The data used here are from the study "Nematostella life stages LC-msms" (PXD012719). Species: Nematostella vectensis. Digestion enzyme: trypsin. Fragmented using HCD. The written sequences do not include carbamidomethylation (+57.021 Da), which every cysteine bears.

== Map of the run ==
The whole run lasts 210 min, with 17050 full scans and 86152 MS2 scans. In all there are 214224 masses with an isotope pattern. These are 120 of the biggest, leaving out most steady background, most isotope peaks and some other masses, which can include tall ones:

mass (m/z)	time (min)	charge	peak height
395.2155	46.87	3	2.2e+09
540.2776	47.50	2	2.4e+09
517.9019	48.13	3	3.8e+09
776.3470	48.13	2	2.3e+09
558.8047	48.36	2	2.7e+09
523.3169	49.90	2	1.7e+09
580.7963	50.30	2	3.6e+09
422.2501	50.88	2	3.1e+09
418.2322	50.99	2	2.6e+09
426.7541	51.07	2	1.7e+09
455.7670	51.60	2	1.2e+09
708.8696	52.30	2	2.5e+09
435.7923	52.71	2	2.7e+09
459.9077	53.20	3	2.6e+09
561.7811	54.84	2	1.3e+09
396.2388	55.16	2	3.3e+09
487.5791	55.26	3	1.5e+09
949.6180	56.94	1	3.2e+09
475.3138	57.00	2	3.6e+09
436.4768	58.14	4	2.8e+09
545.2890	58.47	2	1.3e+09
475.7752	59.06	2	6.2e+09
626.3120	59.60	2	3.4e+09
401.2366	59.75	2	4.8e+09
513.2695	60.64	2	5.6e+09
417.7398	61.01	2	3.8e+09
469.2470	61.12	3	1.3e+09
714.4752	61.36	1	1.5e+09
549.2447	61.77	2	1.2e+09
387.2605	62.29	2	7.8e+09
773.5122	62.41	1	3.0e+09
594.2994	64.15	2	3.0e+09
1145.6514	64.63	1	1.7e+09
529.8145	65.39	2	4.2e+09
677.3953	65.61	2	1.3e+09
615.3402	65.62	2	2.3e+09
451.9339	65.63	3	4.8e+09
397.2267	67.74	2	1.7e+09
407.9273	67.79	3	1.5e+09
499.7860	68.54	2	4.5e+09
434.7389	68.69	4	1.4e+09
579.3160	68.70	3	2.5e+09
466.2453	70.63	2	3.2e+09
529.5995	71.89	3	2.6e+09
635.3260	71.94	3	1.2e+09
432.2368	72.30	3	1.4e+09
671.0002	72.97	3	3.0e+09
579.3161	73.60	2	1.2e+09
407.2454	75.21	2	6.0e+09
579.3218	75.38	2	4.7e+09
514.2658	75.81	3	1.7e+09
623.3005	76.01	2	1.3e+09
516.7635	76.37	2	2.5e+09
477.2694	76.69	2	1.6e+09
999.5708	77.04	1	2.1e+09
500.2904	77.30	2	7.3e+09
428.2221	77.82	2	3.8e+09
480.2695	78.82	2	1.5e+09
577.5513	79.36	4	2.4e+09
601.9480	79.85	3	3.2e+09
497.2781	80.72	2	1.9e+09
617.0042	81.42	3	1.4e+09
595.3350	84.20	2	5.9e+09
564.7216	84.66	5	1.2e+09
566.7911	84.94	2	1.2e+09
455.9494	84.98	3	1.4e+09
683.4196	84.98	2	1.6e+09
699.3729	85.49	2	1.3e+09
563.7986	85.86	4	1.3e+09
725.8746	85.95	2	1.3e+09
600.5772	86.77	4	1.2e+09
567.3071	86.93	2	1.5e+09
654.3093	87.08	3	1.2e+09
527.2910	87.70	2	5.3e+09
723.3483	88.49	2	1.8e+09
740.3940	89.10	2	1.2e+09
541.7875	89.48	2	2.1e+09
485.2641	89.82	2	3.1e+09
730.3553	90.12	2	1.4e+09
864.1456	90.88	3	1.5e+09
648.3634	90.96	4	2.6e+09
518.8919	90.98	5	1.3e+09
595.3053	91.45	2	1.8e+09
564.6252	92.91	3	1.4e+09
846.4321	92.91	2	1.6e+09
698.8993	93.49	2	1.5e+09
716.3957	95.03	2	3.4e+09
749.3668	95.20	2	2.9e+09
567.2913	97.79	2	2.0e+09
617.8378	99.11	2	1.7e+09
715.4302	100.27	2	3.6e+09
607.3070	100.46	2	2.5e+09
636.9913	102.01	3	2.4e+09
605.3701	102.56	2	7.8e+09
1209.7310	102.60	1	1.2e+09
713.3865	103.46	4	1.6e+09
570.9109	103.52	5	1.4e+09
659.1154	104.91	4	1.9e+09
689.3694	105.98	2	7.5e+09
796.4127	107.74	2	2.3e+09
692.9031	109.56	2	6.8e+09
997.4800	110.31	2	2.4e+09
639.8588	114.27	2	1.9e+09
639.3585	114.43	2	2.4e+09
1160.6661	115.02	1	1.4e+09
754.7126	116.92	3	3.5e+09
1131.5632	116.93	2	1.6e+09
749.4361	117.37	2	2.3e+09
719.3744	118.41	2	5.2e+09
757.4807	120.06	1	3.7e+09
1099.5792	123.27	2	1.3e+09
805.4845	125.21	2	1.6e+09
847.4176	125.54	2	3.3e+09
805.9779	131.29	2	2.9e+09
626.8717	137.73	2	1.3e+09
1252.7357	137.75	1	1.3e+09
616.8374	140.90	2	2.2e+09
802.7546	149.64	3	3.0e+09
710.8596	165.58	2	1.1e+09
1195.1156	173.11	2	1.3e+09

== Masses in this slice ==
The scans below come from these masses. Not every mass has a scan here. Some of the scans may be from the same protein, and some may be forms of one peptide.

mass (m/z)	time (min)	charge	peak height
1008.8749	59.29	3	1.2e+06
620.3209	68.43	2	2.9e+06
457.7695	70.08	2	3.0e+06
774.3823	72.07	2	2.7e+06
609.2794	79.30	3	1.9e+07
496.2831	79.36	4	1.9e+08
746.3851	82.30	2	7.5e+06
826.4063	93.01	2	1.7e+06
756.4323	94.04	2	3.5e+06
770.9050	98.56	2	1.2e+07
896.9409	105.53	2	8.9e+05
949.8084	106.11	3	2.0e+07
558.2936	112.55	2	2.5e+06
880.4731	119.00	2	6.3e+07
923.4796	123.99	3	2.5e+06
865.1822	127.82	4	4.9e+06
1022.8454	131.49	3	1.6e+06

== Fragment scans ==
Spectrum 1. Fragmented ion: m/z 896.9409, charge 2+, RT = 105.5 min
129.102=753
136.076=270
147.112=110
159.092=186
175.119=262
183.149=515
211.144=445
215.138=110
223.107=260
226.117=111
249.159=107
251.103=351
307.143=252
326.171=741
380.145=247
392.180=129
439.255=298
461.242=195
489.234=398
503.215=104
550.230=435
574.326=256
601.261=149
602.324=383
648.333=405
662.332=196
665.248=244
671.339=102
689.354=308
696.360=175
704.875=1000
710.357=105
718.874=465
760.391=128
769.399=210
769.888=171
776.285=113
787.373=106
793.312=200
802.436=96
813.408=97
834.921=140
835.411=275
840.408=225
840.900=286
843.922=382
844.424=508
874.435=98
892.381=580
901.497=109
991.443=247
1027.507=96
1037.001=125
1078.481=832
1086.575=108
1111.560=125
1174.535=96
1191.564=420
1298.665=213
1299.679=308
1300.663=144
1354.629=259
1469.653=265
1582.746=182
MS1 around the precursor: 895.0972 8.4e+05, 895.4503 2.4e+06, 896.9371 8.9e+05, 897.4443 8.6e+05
Matched peaks: 147.112 is y1+ +K | 307.143 is y2+ +C | 550.230 is y5+ +GGE | 665.248 is y6+ +D | 793.312 is y7+ +Q | 892.381 is y8+ +V | 991.443 is y9+ +V | 1078.481 is y10+ +S | 1191.564 is y11+ +L | 1354.629 is y12+ +Y | 1469.653 is y13+ +D | 1582.746 is y14+ +L | 840.408 is y15++ +P | 211.144 is b2+ +IP | 439.255 is b4+ +LD | 602.324 is b5+ +Y | 802.436 is b7+ +LS | 901.497 is b8+ +V | 1300.663 is b12+ | 129.102 is y1-H2O+ | 776.285 is y7-NH3+ | 1174.535 is y11-NH3+ | 183.149 is a2+ | 574.326 is a5+ | 326.171 is internal PLD | 392.180 is internal LDY | 489.234 is internal PLDY | 136.076 is immonium Y
ID: IPLDYLSVVQDGGECK
Match confidence: 0.99
Source protein: Cadherin 3 (A0A4Y6AD02)

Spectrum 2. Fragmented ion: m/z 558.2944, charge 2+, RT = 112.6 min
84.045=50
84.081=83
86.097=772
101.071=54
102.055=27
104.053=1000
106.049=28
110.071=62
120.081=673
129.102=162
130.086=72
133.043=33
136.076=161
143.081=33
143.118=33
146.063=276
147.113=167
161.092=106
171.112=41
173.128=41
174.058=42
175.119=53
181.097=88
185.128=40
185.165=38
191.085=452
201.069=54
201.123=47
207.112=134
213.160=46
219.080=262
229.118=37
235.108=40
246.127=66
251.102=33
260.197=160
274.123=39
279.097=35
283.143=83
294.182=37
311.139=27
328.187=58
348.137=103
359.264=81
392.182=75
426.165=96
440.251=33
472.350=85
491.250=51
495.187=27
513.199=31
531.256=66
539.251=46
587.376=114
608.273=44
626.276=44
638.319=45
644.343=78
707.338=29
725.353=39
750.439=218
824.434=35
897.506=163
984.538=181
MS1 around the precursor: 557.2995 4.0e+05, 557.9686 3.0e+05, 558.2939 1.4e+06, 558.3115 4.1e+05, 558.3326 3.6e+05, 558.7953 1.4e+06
Matched peaks: 147.113 is y1+ +K | 260.197 is y2+ +I | 359.264 is y3+ +V | 472.350 is y4+ +L | 587.376 is y5+ +D | 750.439 is y6+ +Y | 897.506 is y7+ +F | 984.538 is y8+ +S | 219.080 is b2+ +MS | 129.102 is y1-H2O+ | 130.086 is y1-NH3+ | 440.251 is y7-H2O++ | 201.069 is b2-H2O+ | 348.137 is b3-H2O+ | 191.085 is a2+ | 185.165 is internal LV-CO | 201.123 is internal DL-CO | 207.112 is internal SF-CO | 213.160 is internal LV | 229.118 is internal DL | 235.108 is internal SF | 251.102 is internal YD-CO | 279.097 is internal YD | 283.143 is internal FY-CO | 311.139 is internal FY | 328.187 is internal DLV | 392.182 is internal YDL | 426.165 is internal FYD | 491.250 is internal YDLV | 513.199 is internal SFYD | 539.251 is internal FYDL | 84.081 is immonium K-NH3 | 86.097 is immonium L/I | 104.053 is immonium M | 120.081 is immonium F | 136.076 is immonium Y
ID: MSFYDLVIK
Match confidence: 0.99
Source protein: Cadherin 3 (A0A4Y6AD02)

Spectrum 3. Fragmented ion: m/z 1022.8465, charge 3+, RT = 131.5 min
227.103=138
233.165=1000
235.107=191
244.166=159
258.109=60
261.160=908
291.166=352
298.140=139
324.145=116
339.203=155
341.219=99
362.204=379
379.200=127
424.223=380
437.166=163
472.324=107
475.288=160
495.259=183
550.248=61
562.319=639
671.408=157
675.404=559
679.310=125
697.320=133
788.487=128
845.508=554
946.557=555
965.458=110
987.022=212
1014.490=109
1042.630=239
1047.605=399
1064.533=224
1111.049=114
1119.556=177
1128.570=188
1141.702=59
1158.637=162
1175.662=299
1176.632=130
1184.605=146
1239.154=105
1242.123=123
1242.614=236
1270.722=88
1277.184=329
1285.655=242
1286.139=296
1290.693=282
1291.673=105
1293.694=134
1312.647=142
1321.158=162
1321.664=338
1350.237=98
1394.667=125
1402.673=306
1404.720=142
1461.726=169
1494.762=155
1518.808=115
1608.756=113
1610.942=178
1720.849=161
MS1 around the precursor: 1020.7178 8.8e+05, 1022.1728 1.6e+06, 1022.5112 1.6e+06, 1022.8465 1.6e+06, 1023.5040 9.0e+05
Matched peaks: 291.166 is y3+ +SGK | 362.204 is y4+ +A | 475.288 is y5+ +L | 562.319 is y6+ +S | 675.404 is y7+ +I | 788.487 is y8+ +I | 845.508 is y9+ +G | 946.557 is y10+ +T | 1047.605 is y11+ +T | 1175.662 is y12+ +Q | 1290.693 is y13+ +D | 1518.808 is y15+ +DL | 1184.605 is y22++ | 1242.123 is y23++ +D | 1321.158 is y25++ +AS | 1402.673 is y26++ +Y | 261.160 is b2+ +FL | 424.223 is b3+ +Y | 495.259 is b4+ +A | 697.320 is b6+ +SD | 1158.637 is y12-NH3+ | 1119.556 is y21-NH3++ | 1312.647 is y25-NH3++ | 679.310 is b6-H2O+ | 233.165 is a2+ | 235.107 is internal YA | 437.166 is internal YASD | 1242.614 is y23++ iso1 | 1321.664 is y25++ iso1
ID: FLYASDIQSMDKFDLDQTTGIISLASGK selected as M+2
Match confidence: 0.99
Source protein: Cadherin 3 (A0A4Y6AD02)

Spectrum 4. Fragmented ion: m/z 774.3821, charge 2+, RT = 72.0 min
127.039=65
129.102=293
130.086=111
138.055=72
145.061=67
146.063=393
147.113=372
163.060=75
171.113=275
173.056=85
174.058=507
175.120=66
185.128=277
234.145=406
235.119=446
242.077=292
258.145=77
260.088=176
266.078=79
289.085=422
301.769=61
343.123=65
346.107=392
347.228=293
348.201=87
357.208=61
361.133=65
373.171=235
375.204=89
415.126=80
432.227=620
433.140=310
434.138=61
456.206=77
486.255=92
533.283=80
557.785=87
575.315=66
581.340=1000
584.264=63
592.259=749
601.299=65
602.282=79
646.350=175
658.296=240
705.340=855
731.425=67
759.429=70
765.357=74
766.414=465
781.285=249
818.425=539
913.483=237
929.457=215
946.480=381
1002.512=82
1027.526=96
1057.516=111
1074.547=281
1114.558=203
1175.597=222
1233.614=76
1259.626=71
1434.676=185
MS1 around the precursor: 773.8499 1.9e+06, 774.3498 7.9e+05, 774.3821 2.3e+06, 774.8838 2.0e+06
Matched peaks: 147.113 is y1+ +K | 375.204 is y3+ +PM | 432.227 is y4+ +G | 592.259 is y5+ +C | 705.340 is y6+ +I | 818.425 is y7+ +I | 946.480 is y8+ +Q | 1074.547 is y9+ +Q | 1175.597 is y10+ +T | 1434.676 is y13+ +GSD | 171.113 is b2+ +IG | 258.145 is b3+ +S | 373.171 is b4+ +D | 602.282 is b6+ +TQ | 129.102 is y1-H2O+ | 130.086 is y1-NH3+ | 929.457 is y8-NH3+ | 1057.516 is y9-NH3+ | 456.206 is b5-H2O+ | 584.264 is b6-H2O+ | 242.077 is internal GSD-H2O | 260.088 is internal GSD | 361.133 is internal GSDT
ID: IGSDTQQIICGPMK
Match confidence: 0.99
Source protein: diphthine methyl ester synthase (NEMVEDRAFT_v1g93189, A7RTU2)

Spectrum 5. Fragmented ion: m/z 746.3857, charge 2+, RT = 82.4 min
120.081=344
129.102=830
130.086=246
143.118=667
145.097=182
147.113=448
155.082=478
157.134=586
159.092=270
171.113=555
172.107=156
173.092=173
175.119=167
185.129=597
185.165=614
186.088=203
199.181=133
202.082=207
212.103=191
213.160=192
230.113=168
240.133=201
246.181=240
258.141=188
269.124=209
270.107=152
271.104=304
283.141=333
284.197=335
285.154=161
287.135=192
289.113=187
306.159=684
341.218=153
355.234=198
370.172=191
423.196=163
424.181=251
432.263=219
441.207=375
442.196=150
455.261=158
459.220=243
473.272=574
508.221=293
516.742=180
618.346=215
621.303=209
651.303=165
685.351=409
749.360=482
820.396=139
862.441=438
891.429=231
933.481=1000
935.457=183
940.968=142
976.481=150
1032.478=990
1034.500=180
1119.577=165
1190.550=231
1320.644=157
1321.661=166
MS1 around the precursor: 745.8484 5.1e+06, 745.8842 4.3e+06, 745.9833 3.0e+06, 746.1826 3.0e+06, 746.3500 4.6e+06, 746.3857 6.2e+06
Matched peaks: 175.119 is y1+ +R | 306.159 is y2+ +M | 508.221 is y4+ +SD | 621.303 is y5+ +I | 749.360 is y6+ +Q | 862.441 is y7+ +L | 933.481 is y8+ +A | 1119.577 is y10+ +SV | 1320.644 is y12+ +SN | 171.113 is b2+ +AV | 258.141 is b3+ +S | 459.220 is b5+ +NS | 240.133 is b3-H2O+ | 441.207 is b5-H2O+ | 442.196 is b5-NH3+ | 143.118 is a2+ | 271.104 is internal SNS-H2O | 284.197 is internal VAL | 289.113 is internal SNS | 355.234 is internal LQI
ID: AVSNSVALQISDMR selected as M+1
Match confidence: 0.99
Source protein: Cadherin 3 (A0A4Y6AD02)

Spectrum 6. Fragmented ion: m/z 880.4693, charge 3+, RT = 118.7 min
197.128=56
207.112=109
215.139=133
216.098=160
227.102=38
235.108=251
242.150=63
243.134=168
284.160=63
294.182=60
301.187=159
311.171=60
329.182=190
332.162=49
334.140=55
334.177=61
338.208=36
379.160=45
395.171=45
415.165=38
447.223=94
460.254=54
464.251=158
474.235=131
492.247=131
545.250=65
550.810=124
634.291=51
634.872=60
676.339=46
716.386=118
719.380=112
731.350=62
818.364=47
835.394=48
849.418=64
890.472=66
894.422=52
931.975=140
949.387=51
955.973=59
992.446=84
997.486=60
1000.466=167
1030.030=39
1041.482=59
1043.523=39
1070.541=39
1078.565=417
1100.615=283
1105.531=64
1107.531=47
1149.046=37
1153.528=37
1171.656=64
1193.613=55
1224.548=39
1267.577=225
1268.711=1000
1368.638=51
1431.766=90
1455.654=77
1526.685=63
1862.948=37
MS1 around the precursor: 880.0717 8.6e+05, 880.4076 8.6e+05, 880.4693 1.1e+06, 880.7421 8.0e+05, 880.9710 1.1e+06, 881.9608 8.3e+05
Matched peaks: 301.187 is y5++ | 1862.948 is y15+ | 931.975 is y15++ | 1030.030 is y17++ +PV | 1078.565 is y18++ +P | 243.134 is b2+ +EL | 338.208 is b3-H2O+ | 1100.615 is b10-H2O+ | 215.139 is a2+ | 294.182 is internal PPV
ID: ELIQPPVPLMNEYYTHINLQVK
Match confidence: 0.60
Source protein: Cadherin 3 (A0A4Y6AD02), if the peptide is right

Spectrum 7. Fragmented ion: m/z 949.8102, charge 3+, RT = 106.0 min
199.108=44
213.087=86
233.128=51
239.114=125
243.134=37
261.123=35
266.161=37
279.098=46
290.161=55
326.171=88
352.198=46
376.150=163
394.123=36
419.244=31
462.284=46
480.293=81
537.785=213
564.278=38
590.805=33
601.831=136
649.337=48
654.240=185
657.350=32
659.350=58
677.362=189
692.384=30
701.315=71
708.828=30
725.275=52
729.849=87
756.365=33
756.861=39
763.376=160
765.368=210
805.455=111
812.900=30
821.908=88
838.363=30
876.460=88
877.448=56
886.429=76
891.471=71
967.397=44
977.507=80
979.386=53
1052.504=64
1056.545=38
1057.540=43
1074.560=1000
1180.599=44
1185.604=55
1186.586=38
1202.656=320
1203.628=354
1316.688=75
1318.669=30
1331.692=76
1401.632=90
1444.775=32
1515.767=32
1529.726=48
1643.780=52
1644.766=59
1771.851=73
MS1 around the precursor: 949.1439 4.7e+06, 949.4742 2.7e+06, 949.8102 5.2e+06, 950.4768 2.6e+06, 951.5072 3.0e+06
Matched peaks: 877.448 is y8+ | 1203.628 is y11+ +NLV | 1185.604 is y23++ | 1186.586 is b11+
ID: NTPYAISVPENQGSIANLVCVAAIDTK selected as M+2
Match confidence: 0.15
Alternative assignments: NTPYAISVPENQGSIAN[Deamidated]LVCVAAIDTK selected as M+1 (0.10)
Source protein: a variant or close relative of Cadherin 3 (A0A4Y6AD02), if the peptide is right

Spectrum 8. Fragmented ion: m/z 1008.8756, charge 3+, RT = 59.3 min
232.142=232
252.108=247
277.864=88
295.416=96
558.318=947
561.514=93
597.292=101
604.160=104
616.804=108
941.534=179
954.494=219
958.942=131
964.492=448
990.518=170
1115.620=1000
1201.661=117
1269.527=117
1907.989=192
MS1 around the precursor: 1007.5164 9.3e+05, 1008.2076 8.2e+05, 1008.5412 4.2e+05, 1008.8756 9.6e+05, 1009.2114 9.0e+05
Matched peaks: nothing assigned
ID: not identified

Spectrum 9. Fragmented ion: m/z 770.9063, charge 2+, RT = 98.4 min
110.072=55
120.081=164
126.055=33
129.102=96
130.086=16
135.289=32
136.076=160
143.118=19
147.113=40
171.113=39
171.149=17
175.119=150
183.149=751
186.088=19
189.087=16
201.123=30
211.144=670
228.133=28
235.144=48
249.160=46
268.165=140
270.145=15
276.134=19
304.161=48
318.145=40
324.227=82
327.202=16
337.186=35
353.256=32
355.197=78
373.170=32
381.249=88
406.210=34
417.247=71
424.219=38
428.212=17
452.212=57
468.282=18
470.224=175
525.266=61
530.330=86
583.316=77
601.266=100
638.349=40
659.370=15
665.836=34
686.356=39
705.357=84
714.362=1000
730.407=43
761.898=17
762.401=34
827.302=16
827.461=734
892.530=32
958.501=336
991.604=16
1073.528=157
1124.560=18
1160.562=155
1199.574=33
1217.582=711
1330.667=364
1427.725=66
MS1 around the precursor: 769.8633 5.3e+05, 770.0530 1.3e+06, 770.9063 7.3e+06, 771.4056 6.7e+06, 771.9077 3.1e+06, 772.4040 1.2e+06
Matched peaks: 175.119 is y1+ +R | 304.161 is y2+ +E | 417.247 is y3+ +I | 530.330 is y4+ +I | 659.370 is y5+ +E | 730.407 is y6+ +A | 827.461 is y7+ +P | 958.501 is y8+ +M | 1073.528 is y9+ +D | 1160.562 is y10+ +S | 1217.582 is y11+ +G | 1330.667 is y12+ +L | 665.836 is y12++ | 1427.725 is y13+ +P | 211.144 is b2+ +IP | 324.227 is b3+ +L | 381.249 is b4+ +G | 468.282 is b5+ +S | 1124.560 is b11+ | 1199.574 is y11-H2O+ | 705.357 is y13-H2O++ | 183.149 is a2+ | 353.256 is a4+ | 761.898 is precursor-H2O++ | 143.118 is internal LG-CO | 171.113 is internal LG | 268.165 is internal PLG | 355.197 is internal PLGS | 373.170 is internal LGSD | 470.224 is internal PLGSD | 601.266 is internal PLGSDM
ID: IPLGSDMPAEIIER
Match confidence: 0.99
Source protein: UspA domain-containing protein (NEMVEDRAFT_v1g211421, A7SFD3)

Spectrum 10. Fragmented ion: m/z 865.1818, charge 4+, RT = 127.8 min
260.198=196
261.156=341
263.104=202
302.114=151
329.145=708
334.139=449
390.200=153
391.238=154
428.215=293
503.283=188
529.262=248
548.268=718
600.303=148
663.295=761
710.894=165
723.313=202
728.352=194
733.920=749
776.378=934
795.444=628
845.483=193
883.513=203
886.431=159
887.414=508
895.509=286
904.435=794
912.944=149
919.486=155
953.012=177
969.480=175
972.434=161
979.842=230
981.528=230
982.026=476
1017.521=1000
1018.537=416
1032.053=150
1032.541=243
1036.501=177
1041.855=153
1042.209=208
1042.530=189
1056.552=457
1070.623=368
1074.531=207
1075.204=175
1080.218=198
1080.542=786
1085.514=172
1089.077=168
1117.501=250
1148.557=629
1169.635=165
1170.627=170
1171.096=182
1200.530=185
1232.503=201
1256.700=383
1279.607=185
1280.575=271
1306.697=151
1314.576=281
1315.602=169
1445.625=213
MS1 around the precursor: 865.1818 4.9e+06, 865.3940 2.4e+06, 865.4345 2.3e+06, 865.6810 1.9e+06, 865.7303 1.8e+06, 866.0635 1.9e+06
Matched peaks: 260.198 is y2+ +IK | 391.238 is y3+ +M | 919.486 is y8+ | 1056.552 is y9+ +H | 1169.635 is y10+ +I | 1306.697 is y11+ +H | 795.444 is y14++ +GIL | 895.509 is y16++ +TV | 953.012 is y17++ +D | 981.528 is y18++ +G | 1032.053 is y19++ +T | 1089.077 is y20++ +N | 979.842 is y26+++ | 1041.855 is y27+++ +W | 1080.218 is y28+++ +D | 334.139 is b3+ +AFD | 1117.501 is b9+ | 1280.575 is b10+ +Y | 390.200 is internal FLE | 982.026 is y18++ iso1
ID: AFDWFLEHAYNTGDTVGILHIHDLSNVMIK selected as M+1
Match confidence: 0.95
Source protein: UspA domain-containing protein (NEMVEDRAFT_v1g211421, A7SFD3)

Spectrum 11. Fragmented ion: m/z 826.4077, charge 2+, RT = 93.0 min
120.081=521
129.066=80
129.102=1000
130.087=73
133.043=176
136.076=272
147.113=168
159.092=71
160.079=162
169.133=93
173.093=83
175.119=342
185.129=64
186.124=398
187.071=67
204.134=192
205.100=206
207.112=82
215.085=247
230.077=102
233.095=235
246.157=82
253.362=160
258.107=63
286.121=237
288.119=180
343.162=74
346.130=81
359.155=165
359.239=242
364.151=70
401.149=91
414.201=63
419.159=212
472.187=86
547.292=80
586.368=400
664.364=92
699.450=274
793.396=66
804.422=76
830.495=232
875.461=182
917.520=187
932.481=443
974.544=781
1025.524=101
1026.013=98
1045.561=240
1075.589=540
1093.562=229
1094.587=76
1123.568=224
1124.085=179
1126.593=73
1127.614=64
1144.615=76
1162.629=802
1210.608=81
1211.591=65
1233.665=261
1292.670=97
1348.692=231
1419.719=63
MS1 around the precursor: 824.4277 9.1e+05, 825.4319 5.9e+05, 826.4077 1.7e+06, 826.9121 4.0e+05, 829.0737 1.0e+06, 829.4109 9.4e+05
Matched peaks: 175.119 is y1+ +R | 246.157 is y2+ +A | 359.239 is y3+ +I | 586.368 is y6+ +GAV | 699.450 is y7+ +I | 830.495 is y8+ +M | 917.520 is y9+ +S | 974.544 is y10+ +G | 1075.589 is y11+ +T | 1162.629 is y12+ +S | 1233.665 is y13+ +A | 1348.692 is y14+ +D | 1419.719 is y15+ +A | 233.095 is b2+ +MT | 419.159 is b4+ +AD | 1144.615 is y12-H2O+ | 215.085 is b2-H2O+ | 286.121 is b3-H2O+ | 401.149 is b4-H2O+ | 472.187 is b5-H2O+ | 205.100 is a2+ | 129.066 is internal GA | 173.093 is internal TA | 185.129 is internal IA | 187.071 is internal AD | 258.107 is internal ADA | 288.119 is internal TAD | 359.155 is internal TADA
ID: MTADASTGSMIGAVIAR
Match confidence: 0.99
Source protein: Cadherin 3 (A0A4Y6AD02)

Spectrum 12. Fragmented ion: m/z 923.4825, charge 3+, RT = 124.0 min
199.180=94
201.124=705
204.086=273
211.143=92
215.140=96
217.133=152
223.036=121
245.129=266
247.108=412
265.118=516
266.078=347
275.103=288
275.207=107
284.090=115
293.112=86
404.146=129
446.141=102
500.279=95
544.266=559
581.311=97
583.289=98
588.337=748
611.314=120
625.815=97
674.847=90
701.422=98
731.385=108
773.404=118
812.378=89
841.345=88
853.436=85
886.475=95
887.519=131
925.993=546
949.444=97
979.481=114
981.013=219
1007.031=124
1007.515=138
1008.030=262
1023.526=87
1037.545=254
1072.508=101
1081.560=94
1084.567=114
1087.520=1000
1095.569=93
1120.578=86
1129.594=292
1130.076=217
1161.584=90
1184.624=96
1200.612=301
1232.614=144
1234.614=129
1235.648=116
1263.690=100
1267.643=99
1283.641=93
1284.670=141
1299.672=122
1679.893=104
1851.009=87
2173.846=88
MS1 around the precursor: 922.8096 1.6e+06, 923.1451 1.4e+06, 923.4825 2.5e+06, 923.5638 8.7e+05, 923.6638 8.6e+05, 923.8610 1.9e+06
Matched peaks: 1087.520 is y9+ | 544.266 is y9++ | 1200.612 is y10+ +I | 1299.672 is y11+ +V | 981.013 is y18++ | 1037.545 is y19++ +L | 1283.641 is y23++ | 201.124 is b2+ +SL | 1267.643 is b12+ | 1679.893 is b16+
ID: SLVDYDLGGPLHSLVIPGEMHFLEK selected as M+2
Match confidence: 0.90
Source protein: diphthine methyl ester synthase (NEMVEDRAFT_v1g93189, A7RTU2)

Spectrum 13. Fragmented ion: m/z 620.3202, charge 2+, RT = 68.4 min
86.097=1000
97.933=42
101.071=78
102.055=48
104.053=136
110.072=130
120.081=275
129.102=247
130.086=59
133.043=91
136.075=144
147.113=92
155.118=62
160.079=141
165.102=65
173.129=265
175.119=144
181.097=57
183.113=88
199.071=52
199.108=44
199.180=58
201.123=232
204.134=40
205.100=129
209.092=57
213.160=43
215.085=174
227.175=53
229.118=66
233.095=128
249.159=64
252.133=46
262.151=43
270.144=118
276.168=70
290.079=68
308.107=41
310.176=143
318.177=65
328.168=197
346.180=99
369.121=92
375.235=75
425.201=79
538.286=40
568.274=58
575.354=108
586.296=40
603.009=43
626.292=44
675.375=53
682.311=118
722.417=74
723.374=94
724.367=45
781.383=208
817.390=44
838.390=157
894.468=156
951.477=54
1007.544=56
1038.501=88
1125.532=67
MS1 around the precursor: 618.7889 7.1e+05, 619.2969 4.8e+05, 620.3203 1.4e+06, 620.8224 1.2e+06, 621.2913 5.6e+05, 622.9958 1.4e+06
Matched peaks: 147.113 is y1+ +K | 204.134 is y2+ +G | 318.177 is y3+ +N | 568.274 is y5+ +SY | 682.311 is y6+ +N | 781.383 is y7+ +V | 894.468 is y8+ +I | 1007.544 is y9+ +I | 233.095 is b2+ +MT | 346.180 is b3+ +I | 129.102 is y1-H2O+ | 130.086 is y1-NH3+ | 215.085 is b2-H2O+ | 328.168 is b3-H2O+ | 205.100 is a2+ | 199.180 is internal II-CO | 213.160 is internal IV | 227.175 is internal II | 86.097 is immonium L/I | 104.053 is immonium M | 136.075 is immonium Y
ID: MTIIVNSYNGK
Match confidence: 0.90
Source protein: Cadherin 3 (A0A4Y6AD02)

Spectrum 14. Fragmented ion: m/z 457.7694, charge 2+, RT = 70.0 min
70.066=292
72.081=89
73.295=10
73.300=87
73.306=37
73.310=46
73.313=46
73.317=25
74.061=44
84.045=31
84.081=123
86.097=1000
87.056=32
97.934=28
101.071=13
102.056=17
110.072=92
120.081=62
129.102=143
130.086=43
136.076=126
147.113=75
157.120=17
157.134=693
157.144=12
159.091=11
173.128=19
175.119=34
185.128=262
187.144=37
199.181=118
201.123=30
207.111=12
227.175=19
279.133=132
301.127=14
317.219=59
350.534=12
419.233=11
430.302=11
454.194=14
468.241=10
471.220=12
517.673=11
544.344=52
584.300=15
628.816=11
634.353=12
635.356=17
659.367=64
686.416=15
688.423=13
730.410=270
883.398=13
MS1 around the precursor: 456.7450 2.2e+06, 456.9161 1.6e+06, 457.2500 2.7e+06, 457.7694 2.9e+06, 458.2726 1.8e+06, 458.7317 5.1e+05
Matched peaks: 147.113 is y1+ +K | 317.219 is y3+ +GL | 430.302 is y4+ +L | 544.344 is y5+ +N | 659.367 is y6+ +D | 730.410 is y7+ +A | 185.128 is b2+ +AL | 129.102 is y1-H2O+ | 130.086 is y1-NH3+ | 157.134 is a2+ | 84.081 is immonium K-NH3 | 86.097 is immonium L/I | 87.056 is immonium N
ID: ALADNLGLK
Match confidence: 0.99
Source protein: small monomeric GTPase (NEMVEDRAFT_v1g227824, A7RER3)

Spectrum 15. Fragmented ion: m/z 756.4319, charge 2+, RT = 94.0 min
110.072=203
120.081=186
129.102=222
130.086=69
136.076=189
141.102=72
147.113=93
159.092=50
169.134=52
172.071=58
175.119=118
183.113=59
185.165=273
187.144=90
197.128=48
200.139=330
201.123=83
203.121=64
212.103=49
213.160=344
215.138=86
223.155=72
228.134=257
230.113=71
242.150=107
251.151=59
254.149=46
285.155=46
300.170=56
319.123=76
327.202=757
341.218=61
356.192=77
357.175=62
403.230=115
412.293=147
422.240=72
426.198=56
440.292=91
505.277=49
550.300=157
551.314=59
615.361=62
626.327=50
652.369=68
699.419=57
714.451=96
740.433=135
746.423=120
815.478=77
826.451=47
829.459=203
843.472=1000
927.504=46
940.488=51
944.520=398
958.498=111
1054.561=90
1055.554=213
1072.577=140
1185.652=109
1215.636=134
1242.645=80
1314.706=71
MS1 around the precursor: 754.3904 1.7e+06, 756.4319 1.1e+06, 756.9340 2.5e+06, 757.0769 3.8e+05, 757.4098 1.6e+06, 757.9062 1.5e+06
Matched peaks: 147.113 is y1+ +K | 403.230 is y4+ +GQA | 550.300 is y5+ +F | 746.423 is y7+ +PV | 843.472 is y8+ +P | 422.240 is y8++ | 944.520 is y9+ +T | 1072.577 is y10+ +Q | 1185.652 is y11+ +I | 213.160 is b2+ +VL | 327.202 is b3+ +N | 440.292 is b4+ +I | 129.102 is y1-H2O+ | 130.086 is y1-NH3+ | 200.139 is y2-H2O+ | 201.123 is y2-NH3+ | 826.451 is y8-NH3+ | 1054.561 is y10-H2O+ | 1055.554 is y10-NH3+ | 551.314 is b5-NH3+ | 652.369 is b6-NH3+ | 185.165 is a2+ | 412.293 is a4+ | 169.134 is internal PV-CO | 197.128 is internal PV | 212.103 is internal QT-H2O | 228.134 is internal LN | 230.113 is internal QT | 242.150 is internal IQ | 341.218 is internal LNI | 356.192 is internal NIQ | 626.327 is internal PPVFGQ | 120.081 is immonium F
ID: VLNIQTPPVFGQAK
Match confidence: 0.99
Source protein: Cadherin 3 (A0A4Y6AD02)

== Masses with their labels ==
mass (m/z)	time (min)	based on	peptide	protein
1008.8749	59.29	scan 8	not assigned	-
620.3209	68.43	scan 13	MTIIVNSYNGK	Cadherin 3 (A0A4Y6AD02)
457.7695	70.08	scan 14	ALADNLGLK	small monomeric GTPase (A7RER3)
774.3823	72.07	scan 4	IGSDTQQIICGPMK	diphthine methyl ester synthase (A7RTU2)
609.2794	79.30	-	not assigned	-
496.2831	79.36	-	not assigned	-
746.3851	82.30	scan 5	AVSNSVALQISDMR selected as M+1	Cadherin 3 (A0A4Y6AD02)
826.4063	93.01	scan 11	MTADASTGSMIGAVIAR	Cadherin 3 (A0A4Y6AD02)
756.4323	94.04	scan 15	VLNIQTPPVFGQAK	Cadherin 3 (A0A4Y6AD02)
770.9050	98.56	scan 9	IPLGSDMPAEIIER	UspA domain-containing protein (A7SFD3)
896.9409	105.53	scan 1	IPLDYLSVVQDGGECK	Cadherin 3 (A0A4Y6AD02)
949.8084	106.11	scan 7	NTPYAISVPENQGSIANLVCVAAIDTK selected as M+2 (only a guess)	a variant or close relative of Cadherin 3 (A0A4Y6AD02), if the peptide is right
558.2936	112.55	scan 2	MSFYDLVIK	Cadherin 3 (A0A4Y6AD02)
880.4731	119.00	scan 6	ELIQPPVPLMNEYYTHINLQVK (uncertain)	Cadherin 3 (A0A4Y6AD02), if the peptide is right
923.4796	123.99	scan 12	SLVDYDLGGPLHSLVIPGEMHFLEK selected as M+2	diphthine methyl ester synthase (A7RTU2)
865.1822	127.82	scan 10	AFDWFLEHAYNTGDTVGILHIHDLSNVMIK selected as M+1	UspA domain-containing protein (A7SFD3)
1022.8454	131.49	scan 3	FLYASDIQSMDKFDLDQTTGIISLASGK selected as M+2	Cadherin 3 (A0A4Y6AD02)

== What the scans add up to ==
- Scans 1, 2, 3, 5, 11, 13 and 15: 7 peptides of Cadherin 3 (A0A4Y6AD02). These scans cover residues 540-548, 825-840, 1200-1213, 1347-1374, 2130-2146, 3305-3315 and 3410-3423 of its 4462 residues. Scans 6 and 7 may belong here too.
- Scans 4 and 12: 2 peptides of diphthine methyl ester synthase (NEMVEDRAFT_v1g93189, A7RTU2). These scans cover residues 225-263 of its 279 residues.
- Scans 9 and 10: 2 peptides of UspA domain-containing protein (NEMVEDRAFT_v1g211421, A7SFD3). These scans cover residues 22-65 of its 157 residues.